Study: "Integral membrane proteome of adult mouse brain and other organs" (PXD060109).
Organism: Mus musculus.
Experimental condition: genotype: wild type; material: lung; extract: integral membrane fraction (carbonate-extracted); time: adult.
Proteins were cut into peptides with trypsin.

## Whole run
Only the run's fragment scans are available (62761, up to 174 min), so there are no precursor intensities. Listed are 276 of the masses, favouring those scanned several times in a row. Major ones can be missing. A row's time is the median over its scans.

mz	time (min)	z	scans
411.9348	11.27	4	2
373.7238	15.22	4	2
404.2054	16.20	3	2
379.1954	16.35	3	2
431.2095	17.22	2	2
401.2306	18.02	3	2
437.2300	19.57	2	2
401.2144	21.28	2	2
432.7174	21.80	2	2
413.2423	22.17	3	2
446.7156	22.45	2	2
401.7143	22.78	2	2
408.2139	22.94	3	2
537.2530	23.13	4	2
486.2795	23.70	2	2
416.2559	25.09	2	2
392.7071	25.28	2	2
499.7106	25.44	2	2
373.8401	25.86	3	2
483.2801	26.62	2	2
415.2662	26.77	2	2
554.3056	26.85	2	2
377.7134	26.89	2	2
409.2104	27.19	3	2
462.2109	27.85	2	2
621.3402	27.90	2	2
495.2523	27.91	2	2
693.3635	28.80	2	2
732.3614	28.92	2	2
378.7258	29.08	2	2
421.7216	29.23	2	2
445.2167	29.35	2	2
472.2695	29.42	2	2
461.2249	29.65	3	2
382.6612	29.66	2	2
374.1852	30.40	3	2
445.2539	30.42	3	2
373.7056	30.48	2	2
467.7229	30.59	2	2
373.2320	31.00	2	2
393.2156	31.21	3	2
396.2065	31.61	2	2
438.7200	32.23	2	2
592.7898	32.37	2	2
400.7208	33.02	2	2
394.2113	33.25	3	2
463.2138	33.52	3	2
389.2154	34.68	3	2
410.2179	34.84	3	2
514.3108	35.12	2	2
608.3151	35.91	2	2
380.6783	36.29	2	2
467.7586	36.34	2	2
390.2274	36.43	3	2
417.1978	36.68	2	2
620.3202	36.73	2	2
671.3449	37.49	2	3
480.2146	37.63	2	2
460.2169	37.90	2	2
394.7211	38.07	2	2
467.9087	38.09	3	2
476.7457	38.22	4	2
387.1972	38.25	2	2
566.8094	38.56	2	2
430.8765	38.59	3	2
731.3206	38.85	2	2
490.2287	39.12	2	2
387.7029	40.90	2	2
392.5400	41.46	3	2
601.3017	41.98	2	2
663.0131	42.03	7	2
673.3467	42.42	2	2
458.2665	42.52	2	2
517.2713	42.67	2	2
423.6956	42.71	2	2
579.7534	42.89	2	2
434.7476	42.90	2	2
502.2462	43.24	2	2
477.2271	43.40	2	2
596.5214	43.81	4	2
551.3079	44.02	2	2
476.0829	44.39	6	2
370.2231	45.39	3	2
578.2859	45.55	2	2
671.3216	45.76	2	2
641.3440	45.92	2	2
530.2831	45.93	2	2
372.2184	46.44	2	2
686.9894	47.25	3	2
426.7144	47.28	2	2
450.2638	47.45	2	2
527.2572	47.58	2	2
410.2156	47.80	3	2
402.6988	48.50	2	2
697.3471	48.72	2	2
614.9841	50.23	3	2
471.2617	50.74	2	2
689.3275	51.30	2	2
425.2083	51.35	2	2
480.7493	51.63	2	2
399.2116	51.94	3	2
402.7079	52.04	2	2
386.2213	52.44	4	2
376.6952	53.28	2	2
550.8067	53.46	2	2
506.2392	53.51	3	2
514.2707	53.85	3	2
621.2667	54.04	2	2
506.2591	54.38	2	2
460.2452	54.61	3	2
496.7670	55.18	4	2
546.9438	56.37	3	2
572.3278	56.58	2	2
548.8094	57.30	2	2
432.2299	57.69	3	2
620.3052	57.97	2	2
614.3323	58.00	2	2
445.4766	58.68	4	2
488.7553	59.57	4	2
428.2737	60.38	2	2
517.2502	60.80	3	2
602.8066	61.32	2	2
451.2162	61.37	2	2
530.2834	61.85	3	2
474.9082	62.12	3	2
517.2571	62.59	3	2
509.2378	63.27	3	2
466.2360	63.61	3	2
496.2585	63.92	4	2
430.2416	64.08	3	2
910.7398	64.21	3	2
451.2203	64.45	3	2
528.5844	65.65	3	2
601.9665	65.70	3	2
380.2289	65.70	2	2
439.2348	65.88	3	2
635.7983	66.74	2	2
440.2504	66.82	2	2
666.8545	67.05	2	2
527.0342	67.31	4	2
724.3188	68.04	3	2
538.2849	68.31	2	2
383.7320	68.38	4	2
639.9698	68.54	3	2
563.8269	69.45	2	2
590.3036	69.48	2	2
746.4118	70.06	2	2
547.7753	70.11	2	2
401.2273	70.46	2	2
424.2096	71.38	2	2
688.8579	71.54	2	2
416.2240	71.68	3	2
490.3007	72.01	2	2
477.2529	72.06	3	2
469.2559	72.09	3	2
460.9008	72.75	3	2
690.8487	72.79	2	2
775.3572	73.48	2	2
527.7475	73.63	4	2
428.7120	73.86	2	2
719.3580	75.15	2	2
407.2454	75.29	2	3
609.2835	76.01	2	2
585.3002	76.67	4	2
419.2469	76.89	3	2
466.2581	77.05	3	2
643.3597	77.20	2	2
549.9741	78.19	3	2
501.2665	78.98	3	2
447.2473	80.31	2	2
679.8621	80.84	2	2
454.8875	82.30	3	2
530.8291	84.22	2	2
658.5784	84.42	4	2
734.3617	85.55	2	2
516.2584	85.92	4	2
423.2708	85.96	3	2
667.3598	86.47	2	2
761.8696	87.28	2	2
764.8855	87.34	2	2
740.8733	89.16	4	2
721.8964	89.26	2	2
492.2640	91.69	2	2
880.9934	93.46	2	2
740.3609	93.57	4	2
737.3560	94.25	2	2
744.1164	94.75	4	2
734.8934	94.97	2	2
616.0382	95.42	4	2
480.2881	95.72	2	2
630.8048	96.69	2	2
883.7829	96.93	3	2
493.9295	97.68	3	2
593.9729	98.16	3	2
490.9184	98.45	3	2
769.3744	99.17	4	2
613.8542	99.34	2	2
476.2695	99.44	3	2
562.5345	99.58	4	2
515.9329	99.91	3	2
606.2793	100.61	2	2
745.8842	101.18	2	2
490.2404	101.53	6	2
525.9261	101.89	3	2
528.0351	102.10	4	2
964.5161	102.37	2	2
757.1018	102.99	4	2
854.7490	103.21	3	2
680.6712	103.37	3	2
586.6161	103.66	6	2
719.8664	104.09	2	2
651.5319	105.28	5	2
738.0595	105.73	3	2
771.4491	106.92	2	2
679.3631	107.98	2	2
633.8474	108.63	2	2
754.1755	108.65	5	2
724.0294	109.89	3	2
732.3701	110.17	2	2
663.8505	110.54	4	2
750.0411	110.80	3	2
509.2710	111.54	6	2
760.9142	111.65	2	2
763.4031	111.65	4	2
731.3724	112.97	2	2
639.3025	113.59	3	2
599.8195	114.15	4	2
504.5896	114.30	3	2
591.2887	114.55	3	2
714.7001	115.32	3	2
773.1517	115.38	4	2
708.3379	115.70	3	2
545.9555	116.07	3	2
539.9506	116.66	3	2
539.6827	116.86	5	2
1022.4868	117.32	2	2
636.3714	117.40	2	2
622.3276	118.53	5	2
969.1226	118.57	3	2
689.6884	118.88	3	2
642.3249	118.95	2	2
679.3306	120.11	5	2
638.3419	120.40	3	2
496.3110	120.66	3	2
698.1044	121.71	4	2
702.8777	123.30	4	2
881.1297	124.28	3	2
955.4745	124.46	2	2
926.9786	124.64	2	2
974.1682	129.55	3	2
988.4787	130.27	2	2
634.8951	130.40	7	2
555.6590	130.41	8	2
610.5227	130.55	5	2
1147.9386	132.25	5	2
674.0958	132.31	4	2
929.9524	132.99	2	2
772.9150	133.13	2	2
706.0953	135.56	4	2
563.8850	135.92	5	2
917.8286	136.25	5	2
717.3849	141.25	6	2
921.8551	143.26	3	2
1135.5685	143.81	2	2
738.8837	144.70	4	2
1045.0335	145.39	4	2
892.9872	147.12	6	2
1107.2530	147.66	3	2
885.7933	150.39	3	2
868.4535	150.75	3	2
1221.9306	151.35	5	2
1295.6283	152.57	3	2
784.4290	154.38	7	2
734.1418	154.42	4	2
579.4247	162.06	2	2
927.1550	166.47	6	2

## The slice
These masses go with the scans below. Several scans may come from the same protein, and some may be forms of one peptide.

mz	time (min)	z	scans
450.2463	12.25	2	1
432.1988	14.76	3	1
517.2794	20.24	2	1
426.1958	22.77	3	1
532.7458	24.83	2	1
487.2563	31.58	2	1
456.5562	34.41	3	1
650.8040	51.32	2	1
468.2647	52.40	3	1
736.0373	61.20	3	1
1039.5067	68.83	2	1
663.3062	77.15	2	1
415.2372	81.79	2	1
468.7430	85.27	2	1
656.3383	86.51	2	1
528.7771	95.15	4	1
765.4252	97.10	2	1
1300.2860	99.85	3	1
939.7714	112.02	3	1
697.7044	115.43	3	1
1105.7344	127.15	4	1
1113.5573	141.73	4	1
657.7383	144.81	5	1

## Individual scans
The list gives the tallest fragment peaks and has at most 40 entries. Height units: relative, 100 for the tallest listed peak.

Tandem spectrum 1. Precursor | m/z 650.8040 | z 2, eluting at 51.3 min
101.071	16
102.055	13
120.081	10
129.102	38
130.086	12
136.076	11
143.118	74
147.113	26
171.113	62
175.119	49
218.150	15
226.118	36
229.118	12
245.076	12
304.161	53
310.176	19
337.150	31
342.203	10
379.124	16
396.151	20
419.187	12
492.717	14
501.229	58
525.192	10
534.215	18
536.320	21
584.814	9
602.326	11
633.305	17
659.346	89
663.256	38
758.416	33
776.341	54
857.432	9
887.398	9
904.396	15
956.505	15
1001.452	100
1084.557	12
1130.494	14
Assigned peaks: {"y1 +R": 175.119, "y2 +E": 304.161, "y3 +D": 419.187, "y4 +D": 534.215, "y5 +E": 663.256, "y6 +L": 776.341, "y7 +Q": 904.396, "y8 +P": 1001.452, "y8++": 501.229, "y9 +E": 1130.494, "b2 +AV": 171.113, "y8-NH3++": 492.717, "a2": 143.118, "int(PQ)": 226.118, "int(VE)": 229.118, "int(ED)": 245.076, "imm(Q)": 101.071, "imm(E)": 102.055}
Peptide call: AVEPQLEDDER
Confidence: 0.99

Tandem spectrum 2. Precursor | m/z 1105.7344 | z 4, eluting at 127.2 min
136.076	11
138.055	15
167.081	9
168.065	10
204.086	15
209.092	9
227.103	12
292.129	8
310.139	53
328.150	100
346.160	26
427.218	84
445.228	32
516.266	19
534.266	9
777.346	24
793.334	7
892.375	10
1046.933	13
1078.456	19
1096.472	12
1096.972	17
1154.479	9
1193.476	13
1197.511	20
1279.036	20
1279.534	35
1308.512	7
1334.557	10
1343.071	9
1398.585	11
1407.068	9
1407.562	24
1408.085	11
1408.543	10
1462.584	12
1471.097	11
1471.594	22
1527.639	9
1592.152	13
Assigned peaks: {"y5": 534.266, "y7 +NE": 777.346, "y8 +D": 892.375, "y9 +W": 1078.456, "y10 +D": 1193.476, "y11 +D": 1308.512, "y12 +V": 1407.562, "y17++": 1046.933, "y18++ +V": 1096.472, "y20++ +SD": 1197.511, "y21++ +Y": 1279.036, "y22++ +Q": 1343.071, "y23++ +Q": 1407.068, "y24++ +Q": 1471.097, "y25++ +I": 1527.639, "b3 +(ac)-TTT": 346.160, "b4 +V": 445.228, "b5 +A": 516.266, "y22-NH3++": 1334.557, "y23-NH3++": 1398.585, "y24-NH3++": 1462.584, "b2-H2O": 227.103, "b3-H2O": 328.150, "b4-H2O": 427.218, "int(QY)": 292.129, "imm(Y)": 136.076, "y18++ isotope": 1096.972, "y21++ isotope": 1279.534, "y24++ isotope": 1471.594}
Peptide call: (ac)-TTTVATDYDNIEIQQQYSDVNNRWDVDDWDNENSSAR
Confidence: 0.99

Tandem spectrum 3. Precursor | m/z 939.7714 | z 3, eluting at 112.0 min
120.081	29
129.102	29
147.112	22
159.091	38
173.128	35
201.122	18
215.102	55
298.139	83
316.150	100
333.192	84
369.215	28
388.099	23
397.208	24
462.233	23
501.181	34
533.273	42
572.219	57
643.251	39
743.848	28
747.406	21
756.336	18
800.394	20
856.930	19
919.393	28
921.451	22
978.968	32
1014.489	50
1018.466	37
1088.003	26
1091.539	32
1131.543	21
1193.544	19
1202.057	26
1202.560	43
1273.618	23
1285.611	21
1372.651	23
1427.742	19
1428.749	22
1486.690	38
Assigned peaks: {"y1 +K": 147.112, "y2 +W": 333.192, "y3 +E": 462.233, "y4 +A": 533.273, "y6 +TI": 747.406, "y10": 1091.539, "y12 +GH": 1285.611, "y13 +S": 1372.651, "y14 +N": 1486.690, "y14++": 743.848, "y15++ +I": 800.394, "y16++ +L": 856.930, "y17++ +E": 921.451, "y18++ +D": 978.968, "y19++ +A": 1014.489, "y20++ +M(ox)": 1088.003, "y22++ +NN": 1202.057, "b2 +VD": 215.102, "b3 +T": 316.150, "y1-H2O": 129.102, "y22-NH3++": 1193.544, "b3-H2O": 298.139, "b4-H2O": 397.208, "int(TV-CO)": 173.128, "int(TV)": 201.122, "imm(W)": 159.091, "y22++ isotope": 1202.560}
Peptide call: VDTVNNM(ox)ADELINSGHSDAATIAEWK
Confidence: 0.99

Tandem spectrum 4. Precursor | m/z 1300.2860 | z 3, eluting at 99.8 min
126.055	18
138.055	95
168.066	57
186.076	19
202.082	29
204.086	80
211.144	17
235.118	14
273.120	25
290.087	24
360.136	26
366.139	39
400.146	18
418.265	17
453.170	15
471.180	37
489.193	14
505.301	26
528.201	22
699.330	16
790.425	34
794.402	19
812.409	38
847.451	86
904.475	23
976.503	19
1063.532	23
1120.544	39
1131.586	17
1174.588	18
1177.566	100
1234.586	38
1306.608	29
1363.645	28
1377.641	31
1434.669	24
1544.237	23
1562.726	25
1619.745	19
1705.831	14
Assigned peaks: no assignments
Peptide call: none found

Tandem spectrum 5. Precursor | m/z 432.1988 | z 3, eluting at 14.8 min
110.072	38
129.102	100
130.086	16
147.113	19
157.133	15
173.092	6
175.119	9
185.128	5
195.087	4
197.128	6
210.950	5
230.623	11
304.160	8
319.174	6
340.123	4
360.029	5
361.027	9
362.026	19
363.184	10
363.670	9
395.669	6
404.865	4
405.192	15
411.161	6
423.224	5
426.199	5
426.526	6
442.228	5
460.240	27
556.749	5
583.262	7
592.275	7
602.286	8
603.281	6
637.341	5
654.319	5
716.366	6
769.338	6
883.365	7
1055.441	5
Assigned peaks: {"y1 +K": 147.113, "y3 +SE": 363.184, "y4 +P": 460.240, "y4++": 230.623, "y6 +GH": 654.319, "y7 +N(deam)": 769.338, "y1-H2O": 129.102, "y1-NH3": 130.086, "y3-H2O++": 173.092, "y4-H2O": 442.228, "parent-H2O+++": 426.199, "parent-NH3+++": 426.526, "imm(H)": 110.072}
Peptide call: QLM(ox)HN(deam)GHPSEK
Confidence: 0.85
Not ruled out: QLMH(ox)N(deam)GHPSEK (0.10)
The site of the modification is ambiguous.

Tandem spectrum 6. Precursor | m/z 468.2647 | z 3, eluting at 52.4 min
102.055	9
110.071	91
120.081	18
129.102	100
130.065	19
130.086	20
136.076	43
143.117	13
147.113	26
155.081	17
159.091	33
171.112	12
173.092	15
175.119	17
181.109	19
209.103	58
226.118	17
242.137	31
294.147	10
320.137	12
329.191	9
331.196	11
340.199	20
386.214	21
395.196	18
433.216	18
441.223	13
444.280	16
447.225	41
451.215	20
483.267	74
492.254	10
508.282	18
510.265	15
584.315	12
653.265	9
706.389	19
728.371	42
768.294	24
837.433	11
Assigned peaks: {"y1 +R": 175.119, "y3 +PG": 329.191, "y4 +G": 386.214, "y5 +P": 483.267, "y5++": 242.137, "y6 +T": 584.315, "b5": 510.265, "b7 +PV": 706.389, "y7-H2O++": 340.199, "b5-H2O": 492.254, "imm(H)": 110.071}
Peptide call: LSHTAPVLTPGPGR
Confidence: 0.99
Likely interfering peptide: HAEEWDKITM(ox)K, charge 3, m/z 468.56; its peaks: y1 147.113, b2 209.103, y2 294.147, y3 395.196, y4 508.282, b5 653.265, b6 768.294

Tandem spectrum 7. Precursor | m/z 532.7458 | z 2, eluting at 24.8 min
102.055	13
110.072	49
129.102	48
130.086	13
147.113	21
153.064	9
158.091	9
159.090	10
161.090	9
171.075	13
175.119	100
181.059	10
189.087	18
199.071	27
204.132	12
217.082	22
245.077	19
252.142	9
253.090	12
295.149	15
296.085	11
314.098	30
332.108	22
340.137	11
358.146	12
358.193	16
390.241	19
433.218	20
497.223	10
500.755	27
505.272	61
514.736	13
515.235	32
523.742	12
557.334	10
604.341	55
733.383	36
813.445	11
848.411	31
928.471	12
Assigned peaks: {"y1 +R": 175.119, "y4 +DSK": 505.272, "y5 +V": 604.341, "y6 +E": 733.383, "y7 +D": 848.411, "b2 +(fo)-ST": 217.082, "b3 +D": 332.108, "y1-NH3": 158.091, "y6-H2O++": 358.193, "b2-H2O": 199.071, "b3-H2O": 314.098, "a2": 189.087, "parent-H2O++": 523.742, "int(DE)": 245.077, "imm(E)": 102.055}
Peptide call: (fo)-STDEVDSKR
Confidence: 0.85
Not ruled out: anything else (0.15)

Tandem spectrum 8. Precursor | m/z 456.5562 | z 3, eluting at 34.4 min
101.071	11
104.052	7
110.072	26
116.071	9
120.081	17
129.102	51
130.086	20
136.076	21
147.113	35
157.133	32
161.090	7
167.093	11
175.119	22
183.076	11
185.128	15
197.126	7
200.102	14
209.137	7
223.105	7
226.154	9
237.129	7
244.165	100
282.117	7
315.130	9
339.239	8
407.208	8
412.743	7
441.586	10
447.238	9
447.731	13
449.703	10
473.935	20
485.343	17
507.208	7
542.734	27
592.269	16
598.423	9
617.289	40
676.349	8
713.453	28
Assigned peaks: {"y1 +R": 175.119, "y5": 617.289, "y7++ +SH(cam)": 449.703, "y9++ +AD": 542.734, "y10++ +V": 592.269, "b2 +AL": 185.128, "a2": 157.133, "imm(H)": 110.072}
Peptide call: ALVADSH(cam)PESER
Confidence: 0.70
Not ruled out: anything else (0.30)

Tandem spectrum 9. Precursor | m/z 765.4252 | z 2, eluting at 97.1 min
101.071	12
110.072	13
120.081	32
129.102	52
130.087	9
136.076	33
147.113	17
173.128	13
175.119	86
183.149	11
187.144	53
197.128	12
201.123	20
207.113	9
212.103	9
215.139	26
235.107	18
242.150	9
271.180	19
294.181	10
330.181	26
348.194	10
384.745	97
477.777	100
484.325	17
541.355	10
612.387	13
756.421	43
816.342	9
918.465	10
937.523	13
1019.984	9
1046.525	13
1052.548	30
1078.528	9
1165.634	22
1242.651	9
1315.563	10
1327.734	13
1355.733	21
Assigned peaks: {"y1 +R": 175.119, "y4 +PVL": 484.325, "y5 +Q": 612.387, "y6++ +R": 384.745, "y8++ +AD": 477.777, "b2 +FS": 235.107, "b3 +I": 348.194, "b8": 918.465, "b9 +Q": 1046.525, "b11 +PV": 1242.651, "b12 +L": 1355.733, "y2-NH3": 271.180, "y8-NH3": 937.523, "y9-NH3": 1052.548, "y10-NH3": 1165.634, "b3-H2O": 330.181, "a2": 207.113, "a12": 1327.734, "parent-H2O++": 756.421, "int(SI-CO)": 173.128, "int(PV)": 197.128, "int(SI)": 201.123, "imm(Q)": 101.071, "imm(F)": 120.081}
Peptide call: FSILDADRQPVLR
Confidence: 0.99

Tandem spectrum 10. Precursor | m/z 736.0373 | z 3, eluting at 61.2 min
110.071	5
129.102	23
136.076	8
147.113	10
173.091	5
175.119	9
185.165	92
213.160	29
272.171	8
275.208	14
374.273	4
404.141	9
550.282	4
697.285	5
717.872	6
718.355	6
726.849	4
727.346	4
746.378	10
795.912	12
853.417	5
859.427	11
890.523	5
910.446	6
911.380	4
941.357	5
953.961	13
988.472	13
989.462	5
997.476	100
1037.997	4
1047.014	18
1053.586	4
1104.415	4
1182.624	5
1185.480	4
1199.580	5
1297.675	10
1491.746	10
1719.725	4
Assigned peaks: {"y1 +K": 147.113, "y2 +K": 275.208, "y3 +V": 374.273, "y8": 890.523, "y9 +Y": 1053.586, "y10 +E": 1182.624, "y11 +D": 1297.675, "y12++ +H": 717.872, "y13 +G": 1491.746, "y13++": 746.378, "y14++ +V": 795.912, "y15++ +D": 853.417, "y16++ +N": 910.446, "y17++ +S": 953.961, "y18++ +S": 997.476, "y19++ +V": 1047.014, "b2 +IV": 213.160, "b16": 1719.725, "y1-H2O": 129.102, "y18-H2O++": 988.472, "y19-H2O++": 1037.997, "a2": 185.165, "int(SSND)": 404.141, "imm(H)": 110.071, "imm(Y)": 136.076}
Peptide call: IVSSNDVGHDEYSTQSLVKK
Confidence: 0.99

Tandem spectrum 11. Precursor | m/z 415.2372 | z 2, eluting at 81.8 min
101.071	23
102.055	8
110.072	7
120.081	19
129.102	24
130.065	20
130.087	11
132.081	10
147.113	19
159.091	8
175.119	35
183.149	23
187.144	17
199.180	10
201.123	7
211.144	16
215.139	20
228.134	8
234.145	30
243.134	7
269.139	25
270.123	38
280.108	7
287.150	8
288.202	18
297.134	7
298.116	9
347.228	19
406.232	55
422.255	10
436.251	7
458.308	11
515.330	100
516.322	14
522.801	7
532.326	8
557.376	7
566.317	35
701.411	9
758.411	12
Assigned peaks: {"y1 +R": 175.119, "y2 +L": 288.202, "y4 +GL": 458.308, "y5 +G": 515.330, "y6 +W": 701.411, "b2-H2O": 297.134, "b2-NH3": 298.116, "a1": 101.071, "a2": 287.150, "parent-H2O++": 406.232, "int(GGL)": 228.134, "imm(W)": 159.091}
Peptide call: QWGGLLR
Confidence: 0.99

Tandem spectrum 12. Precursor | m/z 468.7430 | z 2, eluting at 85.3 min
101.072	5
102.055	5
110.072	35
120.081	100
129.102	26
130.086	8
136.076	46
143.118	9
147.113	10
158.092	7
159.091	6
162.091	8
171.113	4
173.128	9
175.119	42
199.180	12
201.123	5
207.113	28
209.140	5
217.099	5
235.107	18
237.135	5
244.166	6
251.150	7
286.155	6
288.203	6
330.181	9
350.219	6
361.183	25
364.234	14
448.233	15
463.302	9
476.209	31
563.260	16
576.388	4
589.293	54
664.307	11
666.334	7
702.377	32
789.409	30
Assigned peaks: {"y1 +R": 175.119, "y3 +AD": 361.183, "y4 +D": 476.209, "y5 +L": 589.293, "y6 +I": 702.377, "y7 +S": 789.409, "b2 +FS": 235.107, "y1-NH3": 158.092, "b2-H2O": 217.099, "b3-H2O": 330.181, "a2": 207.113, "int(SI-CO)": 173.128, "int(SI)": 201.123, "imm(F)": 120.081}
Peptide call: FSILDADR
Confidence: 0.99

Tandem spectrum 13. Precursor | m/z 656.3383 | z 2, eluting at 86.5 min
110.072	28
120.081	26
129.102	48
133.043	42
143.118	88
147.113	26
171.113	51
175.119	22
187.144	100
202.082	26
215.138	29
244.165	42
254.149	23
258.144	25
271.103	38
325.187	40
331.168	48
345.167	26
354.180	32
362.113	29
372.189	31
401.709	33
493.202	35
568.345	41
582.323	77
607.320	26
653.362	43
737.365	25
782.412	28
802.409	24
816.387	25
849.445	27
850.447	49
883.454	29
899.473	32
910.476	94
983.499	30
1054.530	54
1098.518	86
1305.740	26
Assigned peaks: {"y1 +R": 175.119, "y8": 910.476, "y10 +GS": 1054.530, "b3 +GTV": 258.144, "b10-H2O": 899.473, "imm(F)": 120.081}
Peptide call: GTVGSPAFSIYGR
Confidence: 0.90

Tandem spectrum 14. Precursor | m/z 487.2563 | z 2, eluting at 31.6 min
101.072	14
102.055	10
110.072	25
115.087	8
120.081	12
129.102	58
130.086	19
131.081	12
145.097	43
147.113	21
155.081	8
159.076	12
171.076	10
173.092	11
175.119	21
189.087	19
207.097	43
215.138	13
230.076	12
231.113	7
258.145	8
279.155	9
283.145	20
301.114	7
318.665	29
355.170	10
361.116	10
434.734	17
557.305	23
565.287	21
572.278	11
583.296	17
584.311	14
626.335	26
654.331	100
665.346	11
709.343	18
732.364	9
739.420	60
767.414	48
Assigned peaks: {"y2 +TS": 207.097, "b7": 583.296, "b8 +A": 654.331, "b9 +I": 767.414, "b10++ +T": 434.734, "y2-H2O": 189.087, "b7-H2O": 565.287, "b7-H2O++": 283.145, "b8-H2O++": 318.665, "a8": 626.335, "a9": 739.420}
Peptide call: RGGAGPSAITS
Confidence: 0.90

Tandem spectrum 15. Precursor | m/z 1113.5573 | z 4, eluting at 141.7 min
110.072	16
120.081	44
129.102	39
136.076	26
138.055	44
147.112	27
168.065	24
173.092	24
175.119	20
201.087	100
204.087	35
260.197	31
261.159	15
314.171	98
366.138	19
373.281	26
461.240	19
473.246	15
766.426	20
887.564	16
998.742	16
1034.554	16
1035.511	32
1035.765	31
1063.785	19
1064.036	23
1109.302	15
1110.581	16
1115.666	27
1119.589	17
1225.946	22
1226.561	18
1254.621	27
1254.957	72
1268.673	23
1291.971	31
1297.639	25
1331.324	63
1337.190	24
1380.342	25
Assigned peaks: {"y1 +K": 147.112, "y2 +L": 260.197, "y3 +L": 373.281, "y10": 1115.666, "y24++": 1337.190, "y33+++": 1254.621, "b2 +AE": 201.087, "b3 +L": 314.171, "b4 +F": 461.240, "y1-H2O": 129.102, "y20-NH3++": 1110.581, "a2": 173.092, "parent-NH3++++": 1109.302, "int(LF)": 261.159, "imm(H)": 110.072, "imm(F)": 120.081, "imm(Y)": 136.076, "y33+++ isotope": 1254.957}
Peptide call: AELFTQSC(cam)ADLDKWLHGLESQIQSDDYGKDLTSVNILLK
Confidence: 0.90

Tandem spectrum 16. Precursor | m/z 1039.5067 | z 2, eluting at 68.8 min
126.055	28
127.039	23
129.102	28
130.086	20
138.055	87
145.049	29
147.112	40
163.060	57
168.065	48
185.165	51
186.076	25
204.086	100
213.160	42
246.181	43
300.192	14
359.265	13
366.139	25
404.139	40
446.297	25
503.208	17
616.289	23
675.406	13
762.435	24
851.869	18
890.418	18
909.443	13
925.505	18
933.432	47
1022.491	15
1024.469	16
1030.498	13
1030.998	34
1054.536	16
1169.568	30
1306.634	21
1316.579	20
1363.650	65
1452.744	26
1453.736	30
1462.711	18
Relative to scan 10, this peptide measures about 128.09 Da lighter. The peaks in common include that scan's b2 and y1. Moved by the same mass: scan 10's y3 to 246.181 (y2 here), y8 to 762.435 (y7 here), y9 to 925.505 (y8 here), y10 to 1054.536 (y9 here), y11 to 1169.568 (y10 here).
Assigned peaks: {"y1 +K": 147.112, "y2 +V": 246.181, "y3 +L": 359.265, "y4 +S": 446.297, "y6 +TQ": 675.406, "y7 +S": 762.435, "y8 +Y": 925.505, "y9 +E": 1054.536, "y10 +D": 1169.568, "y11 +H": 1306.634, "y12 +G": 1363.650, "y13 +V": 1462.711, "y17++": 933.432, "b2 +IV": 213.160, "b3 +S": 300.192, "b6 +SND": 616.289, "b9 +VGH": 909.443, "b10 +D": 1024.469, "b12 +EY": 1316.579, "y1-H2O": 129.102, "y1-NH3": 130.086, "b16-NH3++": 851.869, "a2": 185.165, "parent-H2O++": 1030.498, "parent-NH3++": 1030.998, "int(SSND)": 404.139}
Peptide call: IVSSNDVGHDEYSTQSLVK
Confidence: 0.99

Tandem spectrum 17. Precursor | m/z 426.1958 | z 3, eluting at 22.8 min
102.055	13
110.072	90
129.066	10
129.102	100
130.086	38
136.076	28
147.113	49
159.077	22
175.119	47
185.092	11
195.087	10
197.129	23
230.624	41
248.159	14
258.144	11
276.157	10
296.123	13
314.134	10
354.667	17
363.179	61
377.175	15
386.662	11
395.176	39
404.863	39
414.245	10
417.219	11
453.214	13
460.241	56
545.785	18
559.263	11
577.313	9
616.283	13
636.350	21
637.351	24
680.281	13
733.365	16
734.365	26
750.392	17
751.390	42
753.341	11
Compared with scan 5, the neutral mass is about 18.01 Da lighter. Recurring here: that scan's y1, y4 and y4++.
Assigned peaks: {"y1 +K": 147.113, "y2 +E": 276.157, "y4 +PS": 460.241, "y4++": 230.624, "y8++": 453.214, "b6": 680.281, "y1-H2O": 129.102, "y1-NH3": 130.086, "y2-H2O": 258.144, "b5-CH4SO": 559.263, "b6-CH4SO": 616.283, "b7-CH4SO": 753.341, "a2": 197.129, "parent-CH4SO+++": 404.863, "int(PSE-H2O)": 296.123, "int(PSE)": 314.134, "imm(E)": 102.055, "imm(H)": 110.072}
Peptide call: (pyro)-QLM(ox)HNGHPSEK
Confidence: 0.99

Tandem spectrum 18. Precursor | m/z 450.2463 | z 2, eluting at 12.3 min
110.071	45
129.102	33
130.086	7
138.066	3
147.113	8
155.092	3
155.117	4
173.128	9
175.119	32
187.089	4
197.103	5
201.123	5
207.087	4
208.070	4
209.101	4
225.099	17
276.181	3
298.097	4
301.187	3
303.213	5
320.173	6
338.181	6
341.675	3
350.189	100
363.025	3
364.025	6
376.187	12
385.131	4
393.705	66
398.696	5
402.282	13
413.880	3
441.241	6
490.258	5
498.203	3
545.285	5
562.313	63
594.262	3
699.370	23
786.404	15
Assigned peaks: {"y1 +R": 175.119, "y2 +K": 303.213, "y3 +V": 402.282, "y4 +C(cam)": 562.313, "y5 +H": 699.370, "y5++": 350.189, "y6 +S": 786.404, "y6++": 393.705, "b2 +LS": 201.123, "b3 +H": 338.181, "y4-NH3": 545.285, "y5-NH3++": 341.675, "b3-H2O": 320.173, "a2": 173.128, "parent-H2O++": 441.241, "int(SH-CO)": 197.103, "int(SH-H2O)": 207.087, "int(SH)": 225.099, "int(HC(cam))": 298.097, "int(SHC(cam))": 385.131, "imm(H)": 110.071}
Peptide call: LSHC(cam)VKR
Confidence: 0.99

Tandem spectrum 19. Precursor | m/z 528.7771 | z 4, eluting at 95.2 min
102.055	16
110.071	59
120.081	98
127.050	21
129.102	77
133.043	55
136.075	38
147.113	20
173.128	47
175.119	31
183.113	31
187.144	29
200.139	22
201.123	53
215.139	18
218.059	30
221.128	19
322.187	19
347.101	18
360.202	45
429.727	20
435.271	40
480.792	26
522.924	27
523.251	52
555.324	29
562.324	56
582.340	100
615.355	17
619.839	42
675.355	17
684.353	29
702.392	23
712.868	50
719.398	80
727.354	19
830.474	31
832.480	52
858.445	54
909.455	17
Assigned peaks: {"y1 +K": 147.113, "y3++ +FA": 183.113, "y5 +LH": 615.355, "y8 +GAD": 858.445, "y8++": 429.727, "y1-H2O": 129.102, "y2-H2O": 200.139, "a1": 102.055, "a2": 201.123, "imm(H)": 110.071, "imm(F)": 120.081}
Peptide call: EVVTNHAGFVTVGADLHFAK
Confidence: 0.60
Not ruled out: anything else (0.40)
Likely interfering peptide: C(cam)GEDYKLHFIFR, charge 3, m/z 528.93; its peaks: y1 175.119, b2 218.059, y2 322.187, b3 347.101, y3 435.271, y4 582.340, y5 719.398, y6 832.480

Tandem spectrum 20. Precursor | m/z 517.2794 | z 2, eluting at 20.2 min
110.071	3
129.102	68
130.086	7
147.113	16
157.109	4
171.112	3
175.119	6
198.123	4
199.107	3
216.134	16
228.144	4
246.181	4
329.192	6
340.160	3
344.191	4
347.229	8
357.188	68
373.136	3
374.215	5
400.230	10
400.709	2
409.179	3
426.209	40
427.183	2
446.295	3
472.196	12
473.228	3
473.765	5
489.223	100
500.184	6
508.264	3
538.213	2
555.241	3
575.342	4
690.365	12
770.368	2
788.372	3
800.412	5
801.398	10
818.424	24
Assigned peaks: {"y1 +K": 147.113, "y2 +V": 246.181, "y3 +T": 347.229, "y4 +V": 446.295, "y5 +E": 575.342, "y6 +D": 690.365, "y7 +Q": 818.424, "y8++ +K": 473.765, "b2 +SK": 216.134, "b3 +Q": 344.191, "b7": 788.372, "y1-H2O": 129.102, "y1-NH3": 130.086, "y7-H2O": 800.412, "y7-NH3": 801.398, "y7-H2O++": 400.709, "b2-H2O": 198.123, "b2-NH3": 199.107, "b7-H2O": 770.368, "int(QDE)": 373.136}
Peptide call: SKQDEVTVK
Confidence: 0.99

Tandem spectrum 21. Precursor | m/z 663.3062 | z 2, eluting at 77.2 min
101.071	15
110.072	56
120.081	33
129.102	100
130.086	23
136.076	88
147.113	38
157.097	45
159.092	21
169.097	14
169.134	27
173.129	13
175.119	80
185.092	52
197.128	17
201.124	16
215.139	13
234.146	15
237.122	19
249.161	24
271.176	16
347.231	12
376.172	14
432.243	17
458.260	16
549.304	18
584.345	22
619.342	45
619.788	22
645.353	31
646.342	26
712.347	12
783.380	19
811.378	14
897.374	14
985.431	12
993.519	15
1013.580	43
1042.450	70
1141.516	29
Assigned peaks: {"y1 +K": 147.113, "y2 +S": 234.146, "y3 +L": 347.231, "y8": 985.431, "y9 +G": 1042.450, "y10 +V": 1141.516, "y11++ +P": 619.788, "b2 +SP": 185.092, "y1-H2O": 129.102, "y1-NH3": 130.086, "a2": 157.097, "imm(F)": 120.081}
Peptide call: SPVGSC(cam)FEDLSK
Confidence: 0.99

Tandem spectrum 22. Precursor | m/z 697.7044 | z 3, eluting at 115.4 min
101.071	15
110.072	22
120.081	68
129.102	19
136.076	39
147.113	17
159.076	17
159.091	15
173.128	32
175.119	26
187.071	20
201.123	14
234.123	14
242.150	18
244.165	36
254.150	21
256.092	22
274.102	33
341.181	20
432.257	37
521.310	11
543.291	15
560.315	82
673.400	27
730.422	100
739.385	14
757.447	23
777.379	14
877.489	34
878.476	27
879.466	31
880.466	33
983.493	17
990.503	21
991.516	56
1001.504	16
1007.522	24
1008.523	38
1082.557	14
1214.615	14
Assigned peaks: {"y1 +R": 175.119, "y4 +SAV": 432.257, "y5 +Q": 560.315, "y6 +I": 673.400, "y7 +G": 730.422, "y8 +F": 877.489, "b2 +GT": 159.076, "b10": 1001.504, "b12 +VN": 1214.615, "y5-NH3": 543.291, "b3-H2O": 254.150, "b10-H2O": 983.493, "b11-H2O": 1082.557, "a3": 244.165, "int(SI-CO)": 173.128, "int(SI)": 201.123, "int(IQ)": 242.150, "imm(Q)": 101.071, "imm(H)": 110.072, "imm(F)": 120.081}
Peptide call: GTLASIHSFSVNFGIQSAVR
Confidence: 0.90

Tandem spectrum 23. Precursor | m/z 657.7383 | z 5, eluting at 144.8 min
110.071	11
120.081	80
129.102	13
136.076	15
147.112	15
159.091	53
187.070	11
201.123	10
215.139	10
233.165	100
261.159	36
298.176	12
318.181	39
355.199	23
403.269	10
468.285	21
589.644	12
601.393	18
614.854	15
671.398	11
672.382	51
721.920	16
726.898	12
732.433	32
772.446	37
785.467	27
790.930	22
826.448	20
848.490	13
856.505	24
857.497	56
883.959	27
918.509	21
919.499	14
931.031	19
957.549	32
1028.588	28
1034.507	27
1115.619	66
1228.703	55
Assigned peaks: {"y1 +K": 147.112, "y5": 601.393, "y6 +M": 732.433, "y7 +W": 918.509, "b12++": 726.898, "b13++ +Q": 790.930, "b14++ +A": 826.448, "b15++ +D": 883.959, "b15+++": 589.644, "b18++ +ADD": 1034.507, "y1-H2O": 129.102, "b6-H2O++": 355.199, "imm(H)": 110.071, "imm(F)": 120.081, "imm(W)": 159.091}
Peptide call: KRLEEASLLHQFQADADDIDAWMLDILK
Confidence: 0.90
Likely interfering peptide: LFGLTTILSATALGFLAHK, charge 3, m/z 658.72; its peaks: b2 261.159, b3 318.181, y6 672.382, y7 785.467, y8 856.505, y9 957.549, y10 1028.588, y11 1115.619, y12 1228.703

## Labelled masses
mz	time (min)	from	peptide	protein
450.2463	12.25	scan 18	LSHC(cam)VKR	Prg2
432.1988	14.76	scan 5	QLM(ox)HN(deam)GHPSEK (site uncertain)	Sptbn1
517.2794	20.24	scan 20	SKQDEVTVK	Slc16a7
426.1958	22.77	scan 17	(pyro)-QLM(ox)HNGHPSEK	Sptbn1
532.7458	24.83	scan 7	(fo)-STDEVDSKR	Sptbn1
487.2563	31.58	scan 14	RGGAGPSAITS	Plscr3
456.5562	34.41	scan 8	ALVADSH(cam)PESER (uncertain)	Sptbn1, if the peptide is right
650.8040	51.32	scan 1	AVEPQLEDDER	Pltp
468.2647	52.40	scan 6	LSHTAPVLTPGPGR	Cimap1b
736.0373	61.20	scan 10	IVSSNDVGHDEYSTQSLVKK	Sptbn1
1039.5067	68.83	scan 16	IVSSNDVGHDEYSTQSLVK	Sptbn1
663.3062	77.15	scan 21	SPVGSC(cam)FEDLSK	Cimap1b
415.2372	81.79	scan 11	QWGGLLR	Plscr3
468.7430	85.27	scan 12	FSILDADR	Plscr3
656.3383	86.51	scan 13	GTVGSPAFSIYGR	Cimap1b
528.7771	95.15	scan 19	EVVTNHAGFVTVGADLHFAK (uncertain)	Pltp, if the peptide is right
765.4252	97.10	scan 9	FSILDADRQPVLR	Plscr3
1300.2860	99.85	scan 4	unlabelled	-
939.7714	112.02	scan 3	VDTVNNM(ox)ADELINSGHSDAATIAEWK	Sptbn1
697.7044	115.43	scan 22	GTLASIHSFSVNFGIQSAVR	Prg2
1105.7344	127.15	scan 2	(ac)-TTTVATDYDNIEIQQQYSDVNNRWDVDDWDNENSSAR	Sptbn1
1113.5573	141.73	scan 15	AELFTQSC(cam)ADLDKWLHGLESQIQSDDYGKDLTSVNILLK	Sptbn1
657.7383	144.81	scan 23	KRLEEASLLHQFQADADDIDAWMLDILK	Sptbn1

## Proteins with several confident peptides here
- Scans 2, 3, 5, 7, 10, 15, 16, 17 and 23: 8 peptides of Spectrin beta chain, non-erythrocytic 1 (Sptbn1, Q62261). These scans cover residues 2-38, 738-785, 914-924, 1382-1420, 1452-1460 and 1755-1780 of its 2363 residues. Scan 8 may belong here too.
- Scans 6, 13 and 21: 3 peptides of Ciliary microtubule associated protein 1B (Cimap1b, Q5M8M2). These scans cover residues 80-106 and 169-180 of its 238 residues.
- Scans 9, 11, 12 and 14: 4 peptides of Phospholipid scramblase 3 (Plscr3, Q9JIZ9). These scans cover residues 195-207, 240-246 and 286-296 of its 296 residues.
- Scans 18 and 22: 2 peptides of Bone marrow proteoglycan (Prg2, Q61878). These scans cover residues 132-151 and 210-216 of its 223 residues.